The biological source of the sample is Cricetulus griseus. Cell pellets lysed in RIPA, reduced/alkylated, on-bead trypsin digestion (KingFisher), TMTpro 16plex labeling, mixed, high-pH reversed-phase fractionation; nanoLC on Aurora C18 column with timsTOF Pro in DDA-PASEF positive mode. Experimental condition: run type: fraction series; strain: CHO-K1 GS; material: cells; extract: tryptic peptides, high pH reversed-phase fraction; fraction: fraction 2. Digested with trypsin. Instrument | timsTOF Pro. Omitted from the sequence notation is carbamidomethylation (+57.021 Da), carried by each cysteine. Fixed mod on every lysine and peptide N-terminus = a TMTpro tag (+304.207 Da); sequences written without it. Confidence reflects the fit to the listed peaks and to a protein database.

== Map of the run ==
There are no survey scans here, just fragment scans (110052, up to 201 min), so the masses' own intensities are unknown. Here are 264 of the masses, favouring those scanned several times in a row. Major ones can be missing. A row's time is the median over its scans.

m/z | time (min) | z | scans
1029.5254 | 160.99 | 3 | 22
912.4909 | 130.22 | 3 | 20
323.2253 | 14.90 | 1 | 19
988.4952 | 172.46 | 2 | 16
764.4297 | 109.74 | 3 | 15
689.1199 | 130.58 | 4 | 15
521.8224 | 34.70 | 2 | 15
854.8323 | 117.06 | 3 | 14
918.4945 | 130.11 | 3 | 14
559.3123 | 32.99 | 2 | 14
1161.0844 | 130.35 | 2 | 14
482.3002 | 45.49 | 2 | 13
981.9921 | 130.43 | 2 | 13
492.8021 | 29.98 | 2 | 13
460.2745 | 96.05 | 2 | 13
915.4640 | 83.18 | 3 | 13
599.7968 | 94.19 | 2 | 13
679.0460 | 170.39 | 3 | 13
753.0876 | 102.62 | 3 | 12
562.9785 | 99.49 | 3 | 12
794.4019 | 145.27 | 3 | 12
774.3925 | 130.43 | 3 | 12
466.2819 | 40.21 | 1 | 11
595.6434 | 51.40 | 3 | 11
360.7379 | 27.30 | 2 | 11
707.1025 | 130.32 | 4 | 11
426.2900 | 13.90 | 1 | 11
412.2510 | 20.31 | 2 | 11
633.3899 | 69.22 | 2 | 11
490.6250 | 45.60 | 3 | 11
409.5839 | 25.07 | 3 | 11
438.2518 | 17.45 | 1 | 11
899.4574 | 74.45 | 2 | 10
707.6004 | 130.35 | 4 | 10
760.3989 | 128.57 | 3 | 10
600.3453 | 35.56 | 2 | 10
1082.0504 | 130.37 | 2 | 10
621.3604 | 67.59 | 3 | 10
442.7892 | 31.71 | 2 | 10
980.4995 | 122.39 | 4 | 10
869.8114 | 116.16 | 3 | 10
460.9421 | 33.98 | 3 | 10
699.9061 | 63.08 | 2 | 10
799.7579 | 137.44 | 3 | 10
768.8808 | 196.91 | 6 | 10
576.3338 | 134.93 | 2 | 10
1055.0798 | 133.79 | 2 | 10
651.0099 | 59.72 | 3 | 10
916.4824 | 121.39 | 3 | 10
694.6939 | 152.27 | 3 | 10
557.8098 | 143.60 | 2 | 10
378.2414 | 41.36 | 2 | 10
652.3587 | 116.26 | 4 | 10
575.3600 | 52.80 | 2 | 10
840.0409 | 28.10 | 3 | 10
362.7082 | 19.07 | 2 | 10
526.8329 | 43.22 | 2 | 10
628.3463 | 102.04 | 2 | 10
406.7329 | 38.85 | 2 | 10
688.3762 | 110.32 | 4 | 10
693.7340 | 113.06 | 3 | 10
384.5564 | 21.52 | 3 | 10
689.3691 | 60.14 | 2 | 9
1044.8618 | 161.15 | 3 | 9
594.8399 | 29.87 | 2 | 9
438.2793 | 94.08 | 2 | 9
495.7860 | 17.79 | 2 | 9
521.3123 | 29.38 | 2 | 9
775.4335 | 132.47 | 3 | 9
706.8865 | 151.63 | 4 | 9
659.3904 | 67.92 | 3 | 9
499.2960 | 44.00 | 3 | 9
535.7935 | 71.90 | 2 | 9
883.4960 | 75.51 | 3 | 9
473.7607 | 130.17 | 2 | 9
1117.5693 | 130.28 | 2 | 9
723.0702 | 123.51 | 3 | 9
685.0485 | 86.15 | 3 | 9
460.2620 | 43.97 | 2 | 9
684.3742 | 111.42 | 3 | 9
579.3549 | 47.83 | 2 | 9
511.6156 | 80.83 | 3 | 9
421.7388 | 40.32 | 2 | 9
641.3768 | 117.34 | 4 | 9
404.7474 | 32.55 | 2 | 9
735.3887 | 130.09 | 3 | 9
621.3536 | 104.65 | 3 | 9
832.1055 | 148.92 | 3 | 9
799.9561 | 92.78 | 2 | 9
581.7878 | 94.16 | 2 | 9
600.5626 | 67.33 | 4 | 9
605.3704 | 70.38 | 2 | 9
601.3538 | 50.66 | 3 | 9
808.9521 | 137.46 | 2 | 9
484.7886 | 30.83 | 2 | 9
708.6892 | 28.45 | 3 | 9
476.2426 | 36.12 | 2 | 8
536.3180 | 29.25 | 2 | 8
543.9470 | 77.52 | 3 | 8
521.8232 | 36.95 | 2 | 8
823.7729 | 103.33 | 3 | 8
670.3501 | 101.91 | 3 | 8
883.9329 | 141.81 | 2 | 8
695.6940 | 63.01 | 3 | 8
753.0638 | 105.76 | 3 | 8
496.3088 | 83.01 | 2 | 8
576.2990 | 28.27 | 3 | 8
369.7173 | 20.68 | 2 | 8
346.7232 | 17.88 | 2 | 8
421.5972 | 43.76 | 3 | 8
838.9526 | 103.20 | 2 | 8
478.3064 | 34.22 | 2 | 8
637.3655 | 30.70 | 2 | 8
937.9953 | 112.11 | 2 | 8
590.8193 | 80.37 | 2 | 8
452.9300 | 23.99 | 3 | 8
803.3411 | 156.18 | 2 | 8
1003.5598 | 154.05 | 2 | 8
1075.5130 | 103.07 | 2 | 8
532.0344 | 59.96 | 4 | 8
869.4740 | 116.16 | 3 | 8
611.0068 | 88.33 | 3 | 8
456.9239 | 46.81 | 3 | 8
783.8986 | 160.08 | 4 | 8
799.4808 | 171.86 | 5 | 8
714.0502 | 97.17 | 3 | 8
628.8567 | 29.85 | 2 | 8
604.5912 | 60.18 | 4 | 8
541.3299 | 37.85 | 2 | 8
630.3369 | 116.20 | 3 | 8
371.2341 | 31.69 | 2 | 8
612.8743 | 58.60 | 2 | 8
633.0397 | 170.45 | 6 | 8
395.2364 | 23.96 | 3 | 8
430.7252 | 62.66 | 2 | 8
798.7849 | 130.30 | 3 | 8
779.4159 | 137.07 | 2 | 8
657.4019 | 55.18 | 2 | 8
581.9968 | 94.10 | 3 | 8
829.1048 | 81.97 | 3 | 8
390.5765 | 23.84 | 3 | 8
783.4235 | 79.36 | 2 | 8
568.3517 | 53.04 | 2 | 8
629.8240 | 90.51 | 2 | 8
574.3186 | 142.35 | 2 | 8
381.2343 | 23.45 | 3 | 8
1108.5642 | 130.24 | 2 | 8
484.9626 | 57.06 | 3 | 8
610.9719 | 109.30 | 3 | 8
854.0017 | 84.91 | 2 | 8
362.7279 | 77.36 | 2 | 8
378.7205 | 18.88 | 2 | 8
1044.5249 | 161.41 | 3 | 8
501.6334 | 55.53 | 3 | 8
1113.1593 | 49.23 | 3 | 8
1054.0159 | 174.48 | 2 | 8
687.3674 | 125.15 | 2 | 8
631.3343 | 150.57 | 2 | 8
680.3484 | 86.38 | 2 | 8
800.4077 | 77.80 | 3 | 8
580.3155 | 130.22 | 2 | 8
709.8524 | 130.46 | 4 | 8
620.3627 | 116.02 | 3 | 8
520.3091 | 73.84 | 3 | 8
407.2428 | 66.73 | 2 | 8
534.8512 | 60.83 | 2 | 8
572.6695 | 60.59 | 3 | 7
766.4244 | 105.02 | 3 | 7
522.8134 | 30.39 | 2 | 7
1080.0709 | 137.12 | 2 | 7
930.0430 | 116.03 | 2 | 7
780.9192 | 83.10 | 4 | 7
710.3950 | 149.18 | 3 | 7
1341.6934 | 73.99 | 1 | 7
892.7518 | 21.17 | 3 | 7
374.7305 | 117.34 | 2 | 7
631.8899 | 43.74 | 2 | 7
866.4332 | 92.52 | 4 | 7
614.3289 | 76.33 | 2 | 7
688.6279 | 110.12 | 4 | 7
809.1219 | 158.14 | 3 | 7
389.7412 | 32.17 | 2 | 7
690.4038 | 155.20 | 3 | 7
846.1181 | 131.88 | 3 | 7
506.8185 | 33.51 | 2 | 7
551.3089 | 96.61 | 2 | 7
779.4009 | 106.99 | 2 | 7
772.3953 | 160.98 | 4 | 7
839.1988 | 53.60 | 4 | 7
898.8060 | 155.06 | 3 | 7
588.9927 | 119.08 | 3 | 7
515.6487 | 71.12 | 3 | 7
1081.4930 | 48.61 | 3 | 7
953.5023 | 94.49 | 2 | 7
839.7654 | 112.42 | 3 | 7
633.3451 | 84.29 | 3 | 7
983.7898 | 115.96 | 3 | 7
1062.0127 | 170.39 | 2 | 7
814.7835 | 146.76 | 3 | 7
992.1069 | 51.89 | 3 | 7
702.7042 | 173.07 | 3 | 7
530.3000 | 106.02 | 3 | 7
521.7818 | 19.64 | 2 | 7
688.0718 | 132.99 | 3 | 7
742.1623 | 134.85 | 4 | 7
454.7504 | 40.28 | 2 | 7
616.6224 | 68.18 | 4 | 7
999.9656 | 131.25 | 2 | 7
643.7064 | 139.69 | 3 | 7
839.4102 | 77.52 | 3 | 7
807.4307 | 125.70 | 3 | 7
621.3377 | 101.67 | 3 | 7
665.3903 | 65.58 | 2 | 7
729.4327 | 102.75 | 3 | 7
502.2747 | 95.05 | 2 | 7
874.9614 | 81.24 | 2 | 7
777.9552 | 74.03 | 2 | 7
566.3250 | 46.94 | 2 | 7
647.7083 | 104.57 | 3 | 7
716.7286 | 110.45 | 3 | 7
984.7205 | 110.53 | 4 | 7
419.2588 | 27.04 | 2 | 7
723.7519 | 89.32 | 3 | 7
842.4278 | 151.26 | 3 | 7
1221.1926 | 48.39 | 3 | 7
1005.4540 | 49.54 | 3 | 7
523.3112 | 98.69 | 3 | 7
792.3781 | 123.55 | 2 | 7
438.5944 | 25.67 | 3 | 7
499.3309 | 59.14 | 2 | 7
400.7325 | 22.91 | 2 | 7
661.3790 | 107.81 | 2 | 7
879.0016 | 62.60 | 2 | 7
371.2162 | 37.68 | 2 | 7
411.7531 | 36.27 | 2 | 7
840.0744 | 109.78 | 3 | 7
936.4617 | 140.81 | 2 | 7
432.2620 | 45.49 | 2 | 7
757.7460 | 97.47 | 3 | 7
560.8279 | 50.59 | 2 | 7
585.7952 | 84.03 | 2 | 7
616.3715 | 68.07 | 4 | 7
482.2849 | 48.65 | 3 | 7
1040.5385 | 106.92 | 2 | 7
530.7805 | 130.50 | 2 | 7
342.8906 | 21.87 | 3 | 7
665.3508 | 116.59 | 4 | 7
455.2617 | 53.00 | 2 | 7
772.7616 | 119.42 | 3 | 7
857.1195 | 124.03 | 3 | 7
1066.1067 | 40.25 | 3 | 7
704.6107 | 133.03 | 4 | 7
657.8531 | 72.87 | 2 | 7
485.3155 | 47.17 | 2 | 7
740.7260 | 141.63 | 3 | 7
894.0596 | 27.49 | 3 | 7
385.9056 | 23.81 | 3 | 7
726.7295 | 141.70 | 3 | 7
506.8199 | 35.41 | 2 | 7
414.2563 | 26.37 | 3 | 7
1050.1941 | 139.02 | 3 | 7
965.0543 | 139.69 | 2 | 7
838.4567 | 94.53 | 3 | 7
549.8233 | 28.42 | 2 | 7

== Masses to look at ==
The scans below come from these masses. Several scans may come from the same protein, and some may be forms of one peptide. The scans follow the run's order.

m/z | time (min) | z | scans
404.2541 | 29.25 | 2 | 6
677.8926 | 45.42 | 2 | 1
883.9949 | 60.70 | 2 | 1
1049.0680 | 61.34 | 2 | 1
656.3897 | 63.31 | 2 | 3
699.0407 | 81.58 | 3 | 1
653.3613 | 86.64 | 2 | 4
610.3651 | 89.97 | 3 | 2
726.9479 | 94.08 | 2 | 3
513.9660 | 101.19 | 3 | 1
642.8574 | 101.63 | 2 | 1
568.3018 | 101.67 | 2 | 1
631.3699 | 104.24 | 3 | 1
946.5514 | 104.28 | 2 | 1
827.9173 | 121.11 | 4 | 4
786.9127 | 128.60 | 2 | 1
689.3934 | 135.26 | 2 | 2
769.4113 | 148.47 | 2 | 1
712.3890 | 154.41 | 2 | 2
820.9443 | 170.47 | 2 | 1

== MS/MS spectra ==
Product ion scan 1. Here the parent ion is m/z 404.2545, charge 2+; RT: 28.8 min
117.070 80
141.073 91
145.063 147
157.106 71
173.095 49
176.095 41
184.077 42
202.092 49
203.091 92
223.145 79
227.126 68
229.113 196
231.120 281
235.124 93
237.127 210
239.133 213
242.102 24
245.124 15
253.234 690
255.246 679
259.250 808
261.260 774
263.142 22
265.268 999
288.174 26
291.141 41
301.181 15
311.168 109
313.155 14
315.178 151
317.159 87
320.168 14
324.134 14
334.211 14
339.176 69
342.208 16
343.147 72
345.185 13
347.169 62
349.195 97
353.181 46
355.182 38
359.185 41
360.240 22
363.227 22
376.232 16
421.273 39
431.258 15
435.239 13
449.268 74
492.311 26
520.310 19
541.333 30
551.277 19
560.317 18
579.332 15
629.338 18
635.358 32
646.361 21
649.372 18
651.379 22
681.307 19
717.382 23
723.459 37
Best match: not identified

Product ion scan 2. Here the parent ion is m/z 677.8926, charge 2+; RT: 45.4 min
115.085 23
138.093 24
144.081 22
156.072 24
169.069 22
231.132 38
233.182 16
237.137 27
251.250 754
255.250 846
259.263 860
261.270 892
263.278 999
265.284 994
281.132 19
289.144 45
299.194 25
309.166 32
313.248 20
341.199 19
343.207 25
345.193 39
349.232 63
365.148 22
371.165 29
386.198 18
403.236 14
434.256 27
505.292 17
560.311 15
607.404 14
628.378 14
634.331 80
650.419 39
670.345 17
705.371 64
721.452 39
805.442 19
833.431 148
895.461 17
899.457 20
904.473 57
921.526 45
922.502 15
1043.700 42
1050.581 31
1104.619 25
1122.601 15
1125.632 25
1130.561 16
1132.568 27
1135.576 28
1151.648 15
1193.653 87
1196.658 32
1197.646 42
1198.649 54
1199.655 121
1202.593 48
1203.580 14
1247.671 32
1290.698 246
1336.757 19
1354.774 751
Best match: EAEAQAK (prob. 90%)
Peak annotations: b1 (434.26), b2 (505.29), b3 (634.33), y3 (650.42), b4 (705.37), y4 (721.45), b5 (833.43), b6 (904.47), y6 (921.53), precursor (1354.77)

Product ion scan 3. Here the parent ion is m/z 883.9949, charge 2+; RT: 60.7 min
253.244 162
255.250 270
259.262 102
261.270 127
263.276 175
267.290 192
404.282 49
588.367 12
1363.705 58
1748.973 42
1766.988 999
Best match: VPSGQNAETQK (prob. 60%)
Peak annotations: b1 (404.28), b3 (588.37), y10 (1363.71), precursor (1766.99)

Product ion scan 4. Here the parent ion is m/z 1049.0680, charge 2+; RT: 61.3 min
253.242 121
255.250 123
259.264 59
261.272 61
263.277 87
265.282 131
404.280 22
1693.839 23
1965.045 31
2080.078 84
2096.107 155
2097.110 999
Best match: VPSGQNAETQKTDN (prob. 60%)
Peak annotations: b1 (404.28), y13 (1693.84), b13 (1965.05), precursor (2097.11)

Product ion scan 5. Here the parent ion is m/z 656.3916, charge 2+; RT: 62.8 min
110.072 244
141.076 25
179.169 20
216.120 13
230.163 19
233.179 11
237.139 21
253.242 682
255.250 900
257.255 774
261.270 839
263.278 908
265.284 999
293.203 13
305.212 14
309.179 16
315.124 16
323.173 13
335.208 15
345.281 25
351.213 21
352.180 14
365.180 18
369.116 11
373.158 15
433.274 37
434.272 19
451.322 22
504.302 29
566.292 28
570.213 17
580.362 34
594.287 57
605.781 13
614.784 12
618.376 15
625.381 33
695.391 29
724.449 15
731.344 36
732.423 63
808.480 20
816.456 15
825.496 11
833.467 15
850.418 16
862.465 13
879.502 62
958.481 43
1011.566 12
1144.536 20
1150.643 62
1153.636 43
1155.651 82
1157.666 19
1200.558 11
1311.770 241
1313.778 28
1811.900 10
Best match: AGALDEK (prob. 60%)
Peak annotations: b2 (433.27), y1 (451.32), b3 (504.30), y2 (580.36), y3 (695.39), b5 (732.42), y4 (808.48), y5 (879.50)

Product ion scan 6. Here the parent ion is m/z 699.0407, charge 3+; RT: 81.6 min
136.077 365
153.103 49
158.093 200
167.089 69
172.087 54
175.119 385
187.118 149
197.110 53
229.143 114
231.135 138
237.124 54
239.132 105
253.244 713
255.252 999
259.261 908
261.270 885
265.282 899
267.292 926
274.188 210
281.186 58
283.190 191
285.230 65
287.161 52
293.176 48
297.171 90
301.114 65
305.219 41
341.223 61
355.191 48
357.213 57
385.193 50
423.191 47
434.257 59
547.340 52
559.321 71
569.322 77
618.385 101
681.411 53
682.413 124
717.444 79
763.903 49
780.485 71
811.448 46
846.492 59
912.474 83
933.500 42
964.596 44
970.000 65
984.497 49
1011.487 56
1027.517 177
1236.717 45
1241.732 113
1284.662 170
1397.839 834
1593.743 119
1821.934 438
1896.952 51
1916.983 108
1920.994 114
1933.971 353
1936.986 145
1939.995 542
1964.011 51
Best match: YTLETRPNQEGIDVR (prob. 99%)
Peak annotations: imm Y (136.08), y1-NH3 (158.09), y1 (175.12), y2 (274.19), y5 (559.32), b2 (569.32), b3 (682.41), y13++ (763.90), b4 (811.45), y9 (1027.52), y11 (1284.66), b13 (1821.93), b14 (1920.99)
Another precursor seems to contribute: ELAVETK/2 at m/z 699.43, with b2 (547.34), y3 (681.41), b4 (717.44), b5 (846.49), y6 (964.60)

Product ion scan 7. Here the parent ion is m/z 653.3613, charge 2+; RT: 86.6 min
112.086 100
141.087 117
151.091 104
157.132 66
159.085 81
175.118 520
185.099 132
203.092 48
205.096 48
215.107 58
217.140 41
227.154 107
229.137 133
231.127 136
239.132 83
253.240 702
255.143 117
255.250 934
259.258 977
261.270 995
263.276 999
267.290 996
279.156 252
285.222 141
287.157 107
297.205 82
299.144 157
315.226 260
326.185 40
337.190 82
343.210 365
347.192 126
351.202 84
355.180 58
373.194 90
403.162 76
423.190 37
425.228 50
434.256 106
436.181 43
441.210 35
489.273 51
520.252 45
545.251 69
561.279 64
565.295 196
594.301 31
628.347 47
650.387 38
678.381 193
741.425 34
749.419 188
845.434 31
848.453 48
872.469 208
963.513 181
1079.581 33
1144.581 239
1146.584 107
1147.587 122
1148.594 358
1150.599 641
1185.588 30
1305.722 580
Best match: EMLAVDAPR (prob. 99%)
Peak annotations: imm R-NH3 (112.09), y1 (175.12), y2-NH3 (255.14), y5++ (279.16), y3-NH3 (326.19), y3 (343.21), b1 (434.26), y4-NH3 (441.21), b2 (565.30), y6 (628.35), a3 (650.39), b3 (678.38), y7 (741.43), b4 (749.42), y8 (872.47), b6 (963.51), precursor (1305.72)

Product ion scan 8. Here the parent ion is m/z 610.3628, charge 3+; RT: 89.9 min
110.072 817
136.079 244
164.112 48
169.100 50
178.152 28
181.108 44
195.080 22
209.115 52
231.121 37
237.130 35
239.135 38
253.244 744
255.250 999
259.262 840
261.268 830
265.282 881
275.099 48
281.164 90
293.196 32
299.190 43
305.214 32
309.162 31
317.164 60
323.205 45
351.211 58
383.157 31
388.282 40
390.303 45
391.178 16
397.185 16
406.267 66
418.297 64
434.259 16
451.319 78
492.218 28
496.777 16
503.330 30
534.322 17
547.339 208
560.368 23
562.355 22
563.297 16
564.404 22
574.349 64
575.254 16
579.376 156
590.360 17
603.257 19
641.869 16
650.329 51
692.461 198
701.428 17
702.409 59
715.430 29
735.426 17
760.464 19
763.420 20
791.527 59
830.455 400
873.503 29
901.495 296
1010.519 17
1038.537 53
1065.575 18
Best match: IEPADAHVLQK (prob. 99%)
Peak annotations: imm H (110.07), tag ion (305.21), a1 (390.30), b1 (418.30), y1 (451.32), internal PADAH (492.22), b2 (547.34), y2-NH3 (562.36), y2 (579.38), y9++ (641.87), y3 (692.46), b4 (715.43), y4 (791.53), b5 (830.46), a6 (873.50), b6 (901.50)

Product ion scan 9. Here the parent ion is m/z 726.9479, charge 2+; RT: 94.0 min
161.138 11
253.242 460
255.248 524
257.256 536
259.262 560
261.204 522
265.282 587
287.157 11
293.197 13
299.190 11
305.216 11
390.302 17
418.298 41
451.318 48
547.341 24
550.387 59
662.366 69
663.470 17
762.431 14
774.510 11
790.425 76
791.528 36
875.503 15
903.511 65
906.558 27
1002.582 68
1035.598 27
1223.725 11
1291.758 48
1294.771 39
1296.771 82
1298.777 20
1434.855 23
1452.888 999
Best match: IEDQIVK (prob. 90%)
Peak annotations: tag ion (305.22), a1 (390.30), b1 (418.30), y1 (451.32), b2 (547.34), y2 (550.39), b3 (662.37), y3 (663.47), a4 (762.43), y4-NH3 (774.51), b4 (790.43), y4 (791.53), b5 (903.51), y5 (906.56), b6 (1002.58), y6 (1035.60), precursor (1452.89)

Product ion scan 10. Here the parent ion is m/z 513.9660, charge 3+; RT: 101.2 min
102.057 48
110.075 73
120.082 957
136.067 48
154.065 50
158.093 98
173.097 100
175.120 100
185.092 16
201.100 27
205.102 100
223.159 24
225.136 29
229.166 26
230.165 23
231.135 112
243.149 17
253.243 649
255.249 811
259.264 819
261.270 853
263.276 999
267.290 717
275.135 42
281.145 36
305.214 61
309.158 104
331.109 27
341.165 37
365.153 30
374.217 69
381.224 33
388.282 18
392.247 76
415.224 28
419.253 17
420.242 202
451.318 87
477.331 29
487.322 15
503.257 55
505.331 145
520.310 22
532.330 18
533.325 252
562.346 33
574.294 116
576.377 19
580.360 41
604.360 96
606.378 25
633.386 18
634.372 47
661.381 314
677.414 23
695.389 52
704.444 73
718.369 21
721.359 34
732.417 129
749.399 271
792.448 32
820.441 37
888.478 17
Best match: DLAGALDEK (prob. 99%)
Peak annotations: tag ion (305.21), a1 (392.25), b1 (420.24), y1 (451.32), a2 (505.33), b2 (533.33), y2-H2O (562.35), y2 (580.36), b3 (604.36), a4 (633.39), b4 (661.38), y3 (695.39), b5 (732.42)
Another precursor seems to contribute: SLEDAFAEAQR/3 at m/z 514.27, with y1 (175.12), y4 (503.26), y5 (574.29), b3 (634.37), y6 (721.36), b4 (749.40)

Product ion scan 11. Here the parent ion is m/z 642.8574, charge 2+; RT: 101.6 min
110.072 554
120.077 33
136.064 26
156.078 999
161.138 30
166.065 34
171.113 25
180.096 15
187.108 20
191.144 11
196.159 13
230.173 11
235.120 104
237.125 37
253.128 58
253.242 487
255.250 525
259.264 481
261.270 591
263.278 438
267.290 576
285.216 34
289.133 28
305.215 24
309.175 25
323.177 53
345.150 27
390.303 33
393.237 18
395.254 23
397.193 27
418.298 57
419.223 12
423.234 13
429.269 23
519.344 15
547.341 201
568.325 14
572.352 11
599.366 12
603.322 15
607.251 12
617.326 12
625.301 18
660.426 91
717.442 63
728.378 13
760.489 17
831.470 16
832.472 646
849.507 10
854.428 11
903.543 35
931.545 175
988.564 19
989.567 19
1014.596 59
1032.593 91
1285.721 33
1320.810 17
Best match: IELGDVTPH (prob. 99%)
Peak annotations: imm H (110.07), y1 (156.08), internal LG (171.11), y2-H2O (235.12), y2 (253.13), tag ion (305.22), a1 (390.30), b1 (418.30), a2 (519.34), b2 (547.34), y6 (625.30), b3 (660.43), b4 (717.44), b5 (832.47), a6 (903.54), b6 (931.55), b7-H2O (1014.60), b7 (1032.59)

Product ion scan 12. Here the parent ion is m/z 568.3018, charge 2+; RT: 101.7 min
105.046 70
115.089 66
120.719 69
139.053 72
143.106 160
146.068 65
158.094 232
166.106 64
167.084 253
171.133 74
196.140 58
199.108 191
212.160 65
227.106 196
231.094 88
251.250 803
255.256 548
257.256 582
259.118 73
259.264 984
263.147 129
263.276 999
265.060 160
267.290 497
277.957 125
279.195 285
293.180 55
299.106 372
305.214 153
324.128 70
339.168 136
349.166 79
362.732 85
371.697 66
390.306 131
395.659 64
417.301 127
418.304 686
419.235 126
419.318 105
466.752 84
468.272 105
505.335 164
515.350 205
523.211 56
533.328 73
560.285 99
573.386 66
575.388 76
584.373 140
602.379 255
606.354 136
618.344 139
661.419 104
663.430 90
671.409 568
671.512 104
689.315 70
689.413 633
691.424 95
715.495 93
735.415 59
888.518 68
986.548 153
Best match: LPSSPEAM (prob. 45%)
Peak annotations: tag ion (305.21), a1 (390.31), b1 (418.30), b2 (515.35), b3-H2O (584.37), b3 (602.38), a4 (661.42), b4-H2O (671.41), b4 (689.41), b7 (986.55)

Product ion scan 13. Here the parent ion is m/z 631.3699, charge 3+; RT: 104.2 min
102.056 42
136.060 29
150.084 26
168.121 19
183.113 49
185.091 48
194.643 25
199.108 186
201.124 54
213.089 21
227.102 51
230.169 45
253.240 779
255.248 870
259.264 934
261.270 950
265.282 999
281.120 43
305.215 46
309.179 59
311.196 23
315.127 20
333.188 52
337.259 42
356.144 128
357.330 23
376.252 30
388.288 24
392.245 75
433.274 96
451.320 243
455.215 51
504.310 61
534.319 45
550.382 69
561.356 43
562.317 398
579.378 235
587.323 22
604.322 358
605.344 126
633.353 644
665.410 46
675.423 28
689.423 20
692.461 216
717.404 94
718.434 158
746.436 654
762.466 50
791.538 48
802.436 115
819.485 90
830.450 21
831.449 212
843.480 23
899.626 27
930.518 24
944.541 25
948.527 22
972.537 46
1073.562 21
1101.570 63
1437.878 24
Best match: QEAIPEEVIQK (prob. 99%)
Peak annotations: imm E (102.06), tag ion (305.22), internal PEE (356.14), b1 (433.27), y1 (451.32), internal PEEV (455.22), a2 (534.32), b2 (562.32), y2 (579.38), b3 (633.35), y3 (692.46), b4 (746.44), y4 (791.54), b5 (843.48), a6 (944.54), b6 (972.54), b7 (1101.57)

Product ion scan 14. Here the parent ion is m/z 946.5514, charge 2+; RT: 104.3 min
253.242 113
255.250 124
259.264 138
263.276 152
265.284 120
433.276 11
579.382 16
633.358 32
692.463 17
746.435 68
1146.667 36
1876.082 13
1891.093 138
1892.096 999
Same neutral mass as scan 13, in a different charge state and at about the same time. Recurring here: scan 13's b1, b3, b4, y2 and y3.
Best match: QEAIPEEVIQK (prob. 90%)
Peak annotations: b1 (433.28), y2 (579.38), b3 (633.36), y3 (692.46), b4 (746.44), y7 (1146.67), precursor (1892.10)

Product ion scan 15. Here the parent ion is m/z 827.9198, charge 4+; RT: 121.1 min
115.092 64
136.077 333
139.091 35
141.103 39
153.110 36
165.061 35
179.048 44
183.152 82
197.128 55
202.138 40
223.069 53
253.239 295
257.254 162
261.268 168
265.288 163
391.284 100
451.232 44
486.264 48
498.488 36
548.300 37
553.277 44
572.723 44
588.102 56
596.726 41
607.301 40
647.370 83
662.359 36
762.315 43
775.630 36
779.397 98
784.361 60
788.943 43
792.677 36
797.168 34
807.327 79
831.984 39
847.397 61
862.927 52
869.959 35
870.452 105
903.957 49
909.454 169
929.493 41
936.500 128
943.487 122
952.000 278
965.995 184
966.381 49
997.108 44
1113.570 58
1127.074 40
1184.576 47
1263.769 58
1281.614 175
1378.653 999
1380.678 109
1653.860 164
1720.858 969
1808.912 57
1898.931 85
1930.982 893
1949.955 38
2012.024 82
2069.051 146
Best match: ENVPEDSRPATGYPLPPQIFNESQYR (prob. 90%)
Peak annotations: imm Y (136.08), internal VP (197.13), b2 (548.30), y4 (553.28), b8-H2O++ (607.30), b3 (647.37), b12++ (779.40), b14++ (909.45), b15++ (966.00), b18++ (1127.07), y9 (1184.58), y10 (1281.61), y11 (1378.65), b13 (1720.86), y15 (1808.91), b15 (1930.98)

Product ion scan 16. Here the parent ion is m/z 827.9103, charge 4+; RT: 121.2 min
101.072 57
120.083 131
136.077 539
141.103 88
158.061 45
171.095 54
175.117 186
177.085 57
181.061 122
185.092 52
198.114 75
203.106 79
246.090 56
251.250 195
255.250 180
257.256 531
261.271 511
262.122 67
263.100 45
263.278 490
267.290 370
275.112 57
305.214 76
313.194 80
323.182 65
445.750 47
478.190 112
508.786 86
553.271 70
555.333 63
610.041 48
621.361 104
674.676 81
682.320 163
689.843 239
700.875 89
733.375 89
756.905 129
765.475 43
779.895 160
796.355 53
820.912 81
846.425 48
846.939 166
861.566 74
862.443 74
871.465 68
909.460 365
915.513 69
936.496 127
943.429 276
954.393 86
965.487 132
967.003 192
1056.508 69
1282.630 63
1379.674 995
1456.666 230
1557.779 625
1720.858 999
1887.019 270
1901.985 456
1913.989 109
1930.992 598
Same precursor as scan 15 and at about the same time. The peaks in common include that scan's b13, b14++, b15 and y4.
Best match: ENVPEDSRPATGYPLPPQIFNESQYR (prob. 90%)
Peak annotations: imm Q (101.07), imm F (120.08), imm Y (136.08), y1 (175.12), tag ion (305.21), y4 (553.27), y5 (682.32), y11++ (689.84), y6 (796.36), b14++ (909.46), y7 (943.43), y8 (1056.51), b12 (1557.78), b13 (1720.86), b15-NH3 (1913.99), b15 (1930.99)

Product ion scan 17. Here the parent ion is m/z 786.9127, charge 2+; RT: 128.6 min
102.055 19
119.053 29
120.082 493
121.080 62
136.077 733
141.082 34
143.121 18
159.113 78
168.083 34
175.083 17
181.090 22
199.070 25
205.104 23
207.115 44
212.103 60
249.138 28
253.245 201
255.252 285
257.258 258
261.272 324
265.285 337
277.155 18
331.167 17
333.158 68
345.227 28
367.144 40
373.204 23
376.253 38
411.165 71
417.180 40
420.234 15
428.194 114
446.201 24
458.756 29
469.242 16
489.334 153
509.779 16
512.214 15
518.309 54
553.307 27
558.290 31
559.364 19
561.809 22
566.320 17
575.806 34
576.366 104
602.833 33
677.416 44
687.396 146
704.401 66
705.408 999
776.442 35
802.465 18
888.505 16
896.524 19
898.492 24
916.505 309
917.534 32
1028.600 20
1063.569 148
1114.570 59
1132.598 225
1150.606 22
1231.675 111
Best match: unknown

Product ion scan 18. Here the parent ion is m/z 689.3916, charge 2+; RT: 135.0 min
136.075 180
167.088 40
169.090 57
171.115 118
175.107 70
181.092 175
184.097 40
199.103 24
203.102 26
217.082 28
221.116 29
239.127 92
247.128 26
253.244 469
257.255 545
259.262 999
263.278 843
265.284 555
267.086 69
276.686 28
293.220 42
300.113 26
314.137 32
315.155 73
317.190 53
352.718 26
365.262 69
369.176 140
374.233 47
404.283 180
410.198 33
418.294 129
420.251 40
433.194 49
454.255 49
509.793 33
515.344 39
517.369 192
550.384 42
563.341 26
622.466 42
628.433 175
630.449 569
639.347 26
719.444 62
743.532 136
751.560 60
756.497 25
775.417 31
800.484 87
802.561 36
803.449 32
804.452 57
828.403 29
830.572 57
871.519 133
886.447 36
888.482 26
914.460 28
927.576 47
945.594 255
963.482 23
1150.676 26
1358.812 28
Best match: VLLISDPTTD (prob. 99%)
Peak annotations: y2-H2O (217.08), b1 (404.28), y4 (433.19), b2 (517.37), b3 (630.45), b4 (743.53), b5 (830.57), b6-H2O (927.58), b6 (945.59)

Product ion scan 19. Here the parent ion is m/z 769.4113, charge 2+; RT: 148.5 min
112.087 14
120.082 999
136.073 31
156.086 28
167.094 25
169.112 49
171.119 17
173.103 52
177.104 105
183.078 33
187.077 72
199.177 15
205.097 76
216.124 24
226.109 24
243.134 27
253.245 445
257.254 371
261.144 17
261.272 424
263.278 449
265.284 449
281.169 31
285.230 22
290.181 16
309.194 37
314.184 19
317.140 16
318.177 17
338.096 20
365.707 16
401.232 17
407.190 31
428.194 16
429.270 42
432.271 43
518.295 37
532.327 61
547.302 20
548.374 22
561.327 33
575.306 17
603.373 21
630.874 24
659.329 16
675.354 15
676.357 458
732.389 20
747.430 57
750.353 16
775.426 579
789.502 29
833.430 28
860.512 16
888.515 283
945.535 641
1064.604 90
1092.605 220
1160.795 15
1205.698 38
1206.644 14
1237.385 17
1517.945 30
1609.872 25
Best match: QQDVLGFLEAN (prob. 98%)
Peak annotations: imm F (120.08), internal GF-CO (177.10), internal GF (205.10), internal LE (243.13), b2 (561.33), b3-NH3 (659.33), b3 (676.36), a4 (747.43), b4 (775.43), b5 (888.52), b6 (945.54), a7 (1064.60), b7 (1092.61), b8 (1205.70)

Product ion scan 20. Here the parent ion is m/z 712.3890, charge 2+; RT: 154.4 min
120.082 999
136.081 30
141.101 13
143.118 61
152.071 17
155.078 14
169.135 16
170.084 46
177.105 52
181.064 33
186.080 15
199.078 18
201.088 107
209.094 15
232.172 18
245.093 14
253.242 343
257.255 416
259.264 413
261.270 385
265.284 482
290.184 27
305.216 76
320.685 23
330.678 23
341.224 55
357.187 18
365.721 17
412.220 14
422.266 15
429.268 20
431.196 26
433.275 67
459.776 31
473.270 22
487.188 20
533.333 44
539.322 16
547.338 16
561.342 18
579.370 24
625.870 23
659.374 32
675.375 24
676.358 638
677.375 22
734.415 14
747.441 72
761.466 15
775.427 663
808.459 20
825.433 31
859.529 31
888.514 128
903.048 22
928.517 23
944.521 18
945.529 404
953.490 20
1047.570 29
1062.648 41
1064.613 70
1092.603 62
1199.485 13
Relative to scan 19, this peptide measures about 114.04 Da lighter. The peaks in common include scan 19's b3, b4, b5, b6 and b7.
Best match: QQDVLGFLEA (prob. 99%)
Peak annotations: imm F (120.08), y2-H2O (201.09), tag ion (305.22), b1 (433.28), a2 (533.33), b2 (561.34), b3 (676.36), b4 (775.43), b5 (888.51), b6-NH3 (928.52), b6 (945.53), a7 (1064.61), b7 (1092.60)

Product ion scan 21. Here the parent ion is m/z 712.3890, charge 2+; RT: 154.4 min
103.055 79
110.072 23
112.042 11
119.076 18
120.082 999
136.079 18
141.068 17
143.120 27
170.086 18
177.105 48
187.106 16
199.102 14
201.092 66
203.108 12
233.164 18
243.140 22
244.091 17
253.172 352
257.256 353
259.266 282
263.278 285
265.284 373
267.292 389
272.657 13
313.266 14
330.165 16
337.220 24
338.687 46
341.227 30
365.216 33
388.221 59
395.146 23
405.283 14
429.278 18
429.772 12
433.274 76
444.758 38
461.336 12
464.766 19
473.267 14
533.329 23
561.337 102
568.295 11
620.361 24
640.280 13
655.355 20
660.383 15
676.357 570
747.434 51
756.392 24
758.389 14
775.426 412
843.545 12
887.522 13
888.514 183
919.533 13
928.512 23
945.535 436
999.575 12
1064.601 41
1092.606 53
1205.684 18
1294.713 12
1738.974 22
The same precursor as scan 20 and at about the same time. Shared peaks include that scan's b1, b2, b3, b4, b5, b6 and b7.
Best match: QQDVLGFLEA (prob. 99%)
Peak annotations: imm F (120.08), internal QD (244.09), a1 (405.28), b1 (433.27), a2 (533.33), b2 (561.34), b3 (676.36), a4 (747.43), b4-NH3 (758.39), b4 (775.43), b5 (888.51), b6-NH3 (928.51), b6 (945.54), b7 (1092.61), b8 (1205.68)

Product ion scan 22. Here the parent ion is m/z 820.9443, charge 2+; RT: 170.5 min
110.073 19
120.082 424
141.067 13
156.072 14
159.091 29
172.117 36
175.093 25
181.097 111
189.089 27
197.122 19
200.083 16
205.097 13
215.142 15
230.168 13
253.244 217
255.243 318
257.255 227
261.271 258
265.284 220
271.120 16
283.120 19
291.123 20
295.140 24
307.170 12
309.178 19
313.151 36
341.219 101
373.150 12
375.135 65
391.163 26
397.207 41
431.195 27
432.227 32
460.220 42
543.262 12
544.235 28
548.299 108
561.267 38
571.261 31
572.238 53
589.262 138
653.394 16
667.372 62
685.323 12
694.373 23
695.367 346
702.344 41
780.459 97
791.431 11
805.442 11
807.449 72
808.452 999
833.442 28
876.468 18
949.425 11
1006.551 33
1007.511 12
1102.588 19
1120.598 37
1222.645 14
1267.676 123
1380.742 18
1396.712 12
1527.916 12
Best match: NEFIPTNFEIL (prob. 99%)
Peak annotations: imm F (120.08), internal PTN-H2O (295.14), internal PTN (313.15), internal NFE-H2O (373.15), internal NFE (391.16), internal PTNF (460.22), b2 (548.30), internal PTNFE (589.26), a3 (667.37), b3 (695.37), internal PTNFEI (702.34), a4 (780.46), b4-NH3 (791.43), b4 (808.45), y7 (833.44), b6 (1006.55), b7-H2O (1102.59), b7 (1120.60), y10 (1222.65), b8 (1267.68), b9 (1396.71)

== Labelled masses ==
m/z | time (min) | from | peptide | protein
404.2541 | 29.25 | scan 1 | unassigned | -
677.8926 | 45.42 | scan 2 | EAEAQAK | Sh3bgrl
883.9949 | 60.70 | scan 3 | VPSGQNAETQK (uncertain) | Naa50, if the peptide is right
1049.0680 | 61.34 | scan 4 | VPSGQNAETQKTDN (uncertain) | Naa50, if the peptide is right
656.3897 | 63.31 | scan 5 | AGALDEK (uncertain) | Arl8a, if the peptide is right
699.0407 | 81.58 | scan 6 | YTLETRPNQEGIDVR | Ide
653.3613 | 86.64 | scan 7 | EMLAVDAPR | Ide
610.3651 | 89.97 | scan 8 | IEPADAHVLQK | Naa50
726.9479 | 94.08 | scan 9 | IEDQIVK | Ide
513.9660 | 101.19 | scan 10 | DLAGALDEK | Arl8a
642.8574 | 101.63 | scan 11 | IELGDVTPH | Naa50
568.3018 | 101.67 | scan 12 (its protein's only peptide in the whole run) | LPSSPEAM (only a guess) | SAM and SH3 domain-containing protein 1 (A0A9J7JDN0), if the peptide is right (rests on one peptide)
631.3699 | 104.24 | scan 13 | QEAIPEEVIQK | Ide
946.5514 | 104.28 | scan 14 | QEAIPEEVIQK | Ide
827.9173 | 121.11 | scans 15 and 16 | ENVPEDSRPATGYPLPPQIFNESQYR | Sh3bgrl
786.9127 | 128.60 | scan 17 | unassigned | -
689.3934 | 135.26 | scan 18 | VLLISDPTTD | Ide
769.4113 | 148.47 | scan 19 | QQDVLGFLEAN | Sh3bgrl
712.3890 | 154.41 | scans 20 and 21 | QQDVLGFLEA | Sh3bgrl
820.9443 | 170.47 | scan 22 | NEFIPTNFEIL | Ide

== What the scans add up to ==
- Scans 2, 15, 16, 19, 20 and 21: 4 peptides of SH3 domain-binding glutamic acid-rich-like protein (Sh3bgrl, G3I1P5). These scans cover residues 20-30, 51-76 and 105-111 of its 114 residues.
- Scans 6, 7, 9, 13, 14, 18 and 22: 6 peptides of Insulin-degrading enzyme (Ide, A0A9J7JGJ6). These scans cover residues 51-57, 76-85, 225-239, 503-513, 529-539 and 943-951 of its 1020 residues.
- Scans 8 and 11: 2 peptides of N-alpha-acetyltransferase 50 (Naa50, A0A8C2N2A1). These scans cover residues 6-14 and 142-152 of its 169 residues. Scans 3 and 4 may belong here too.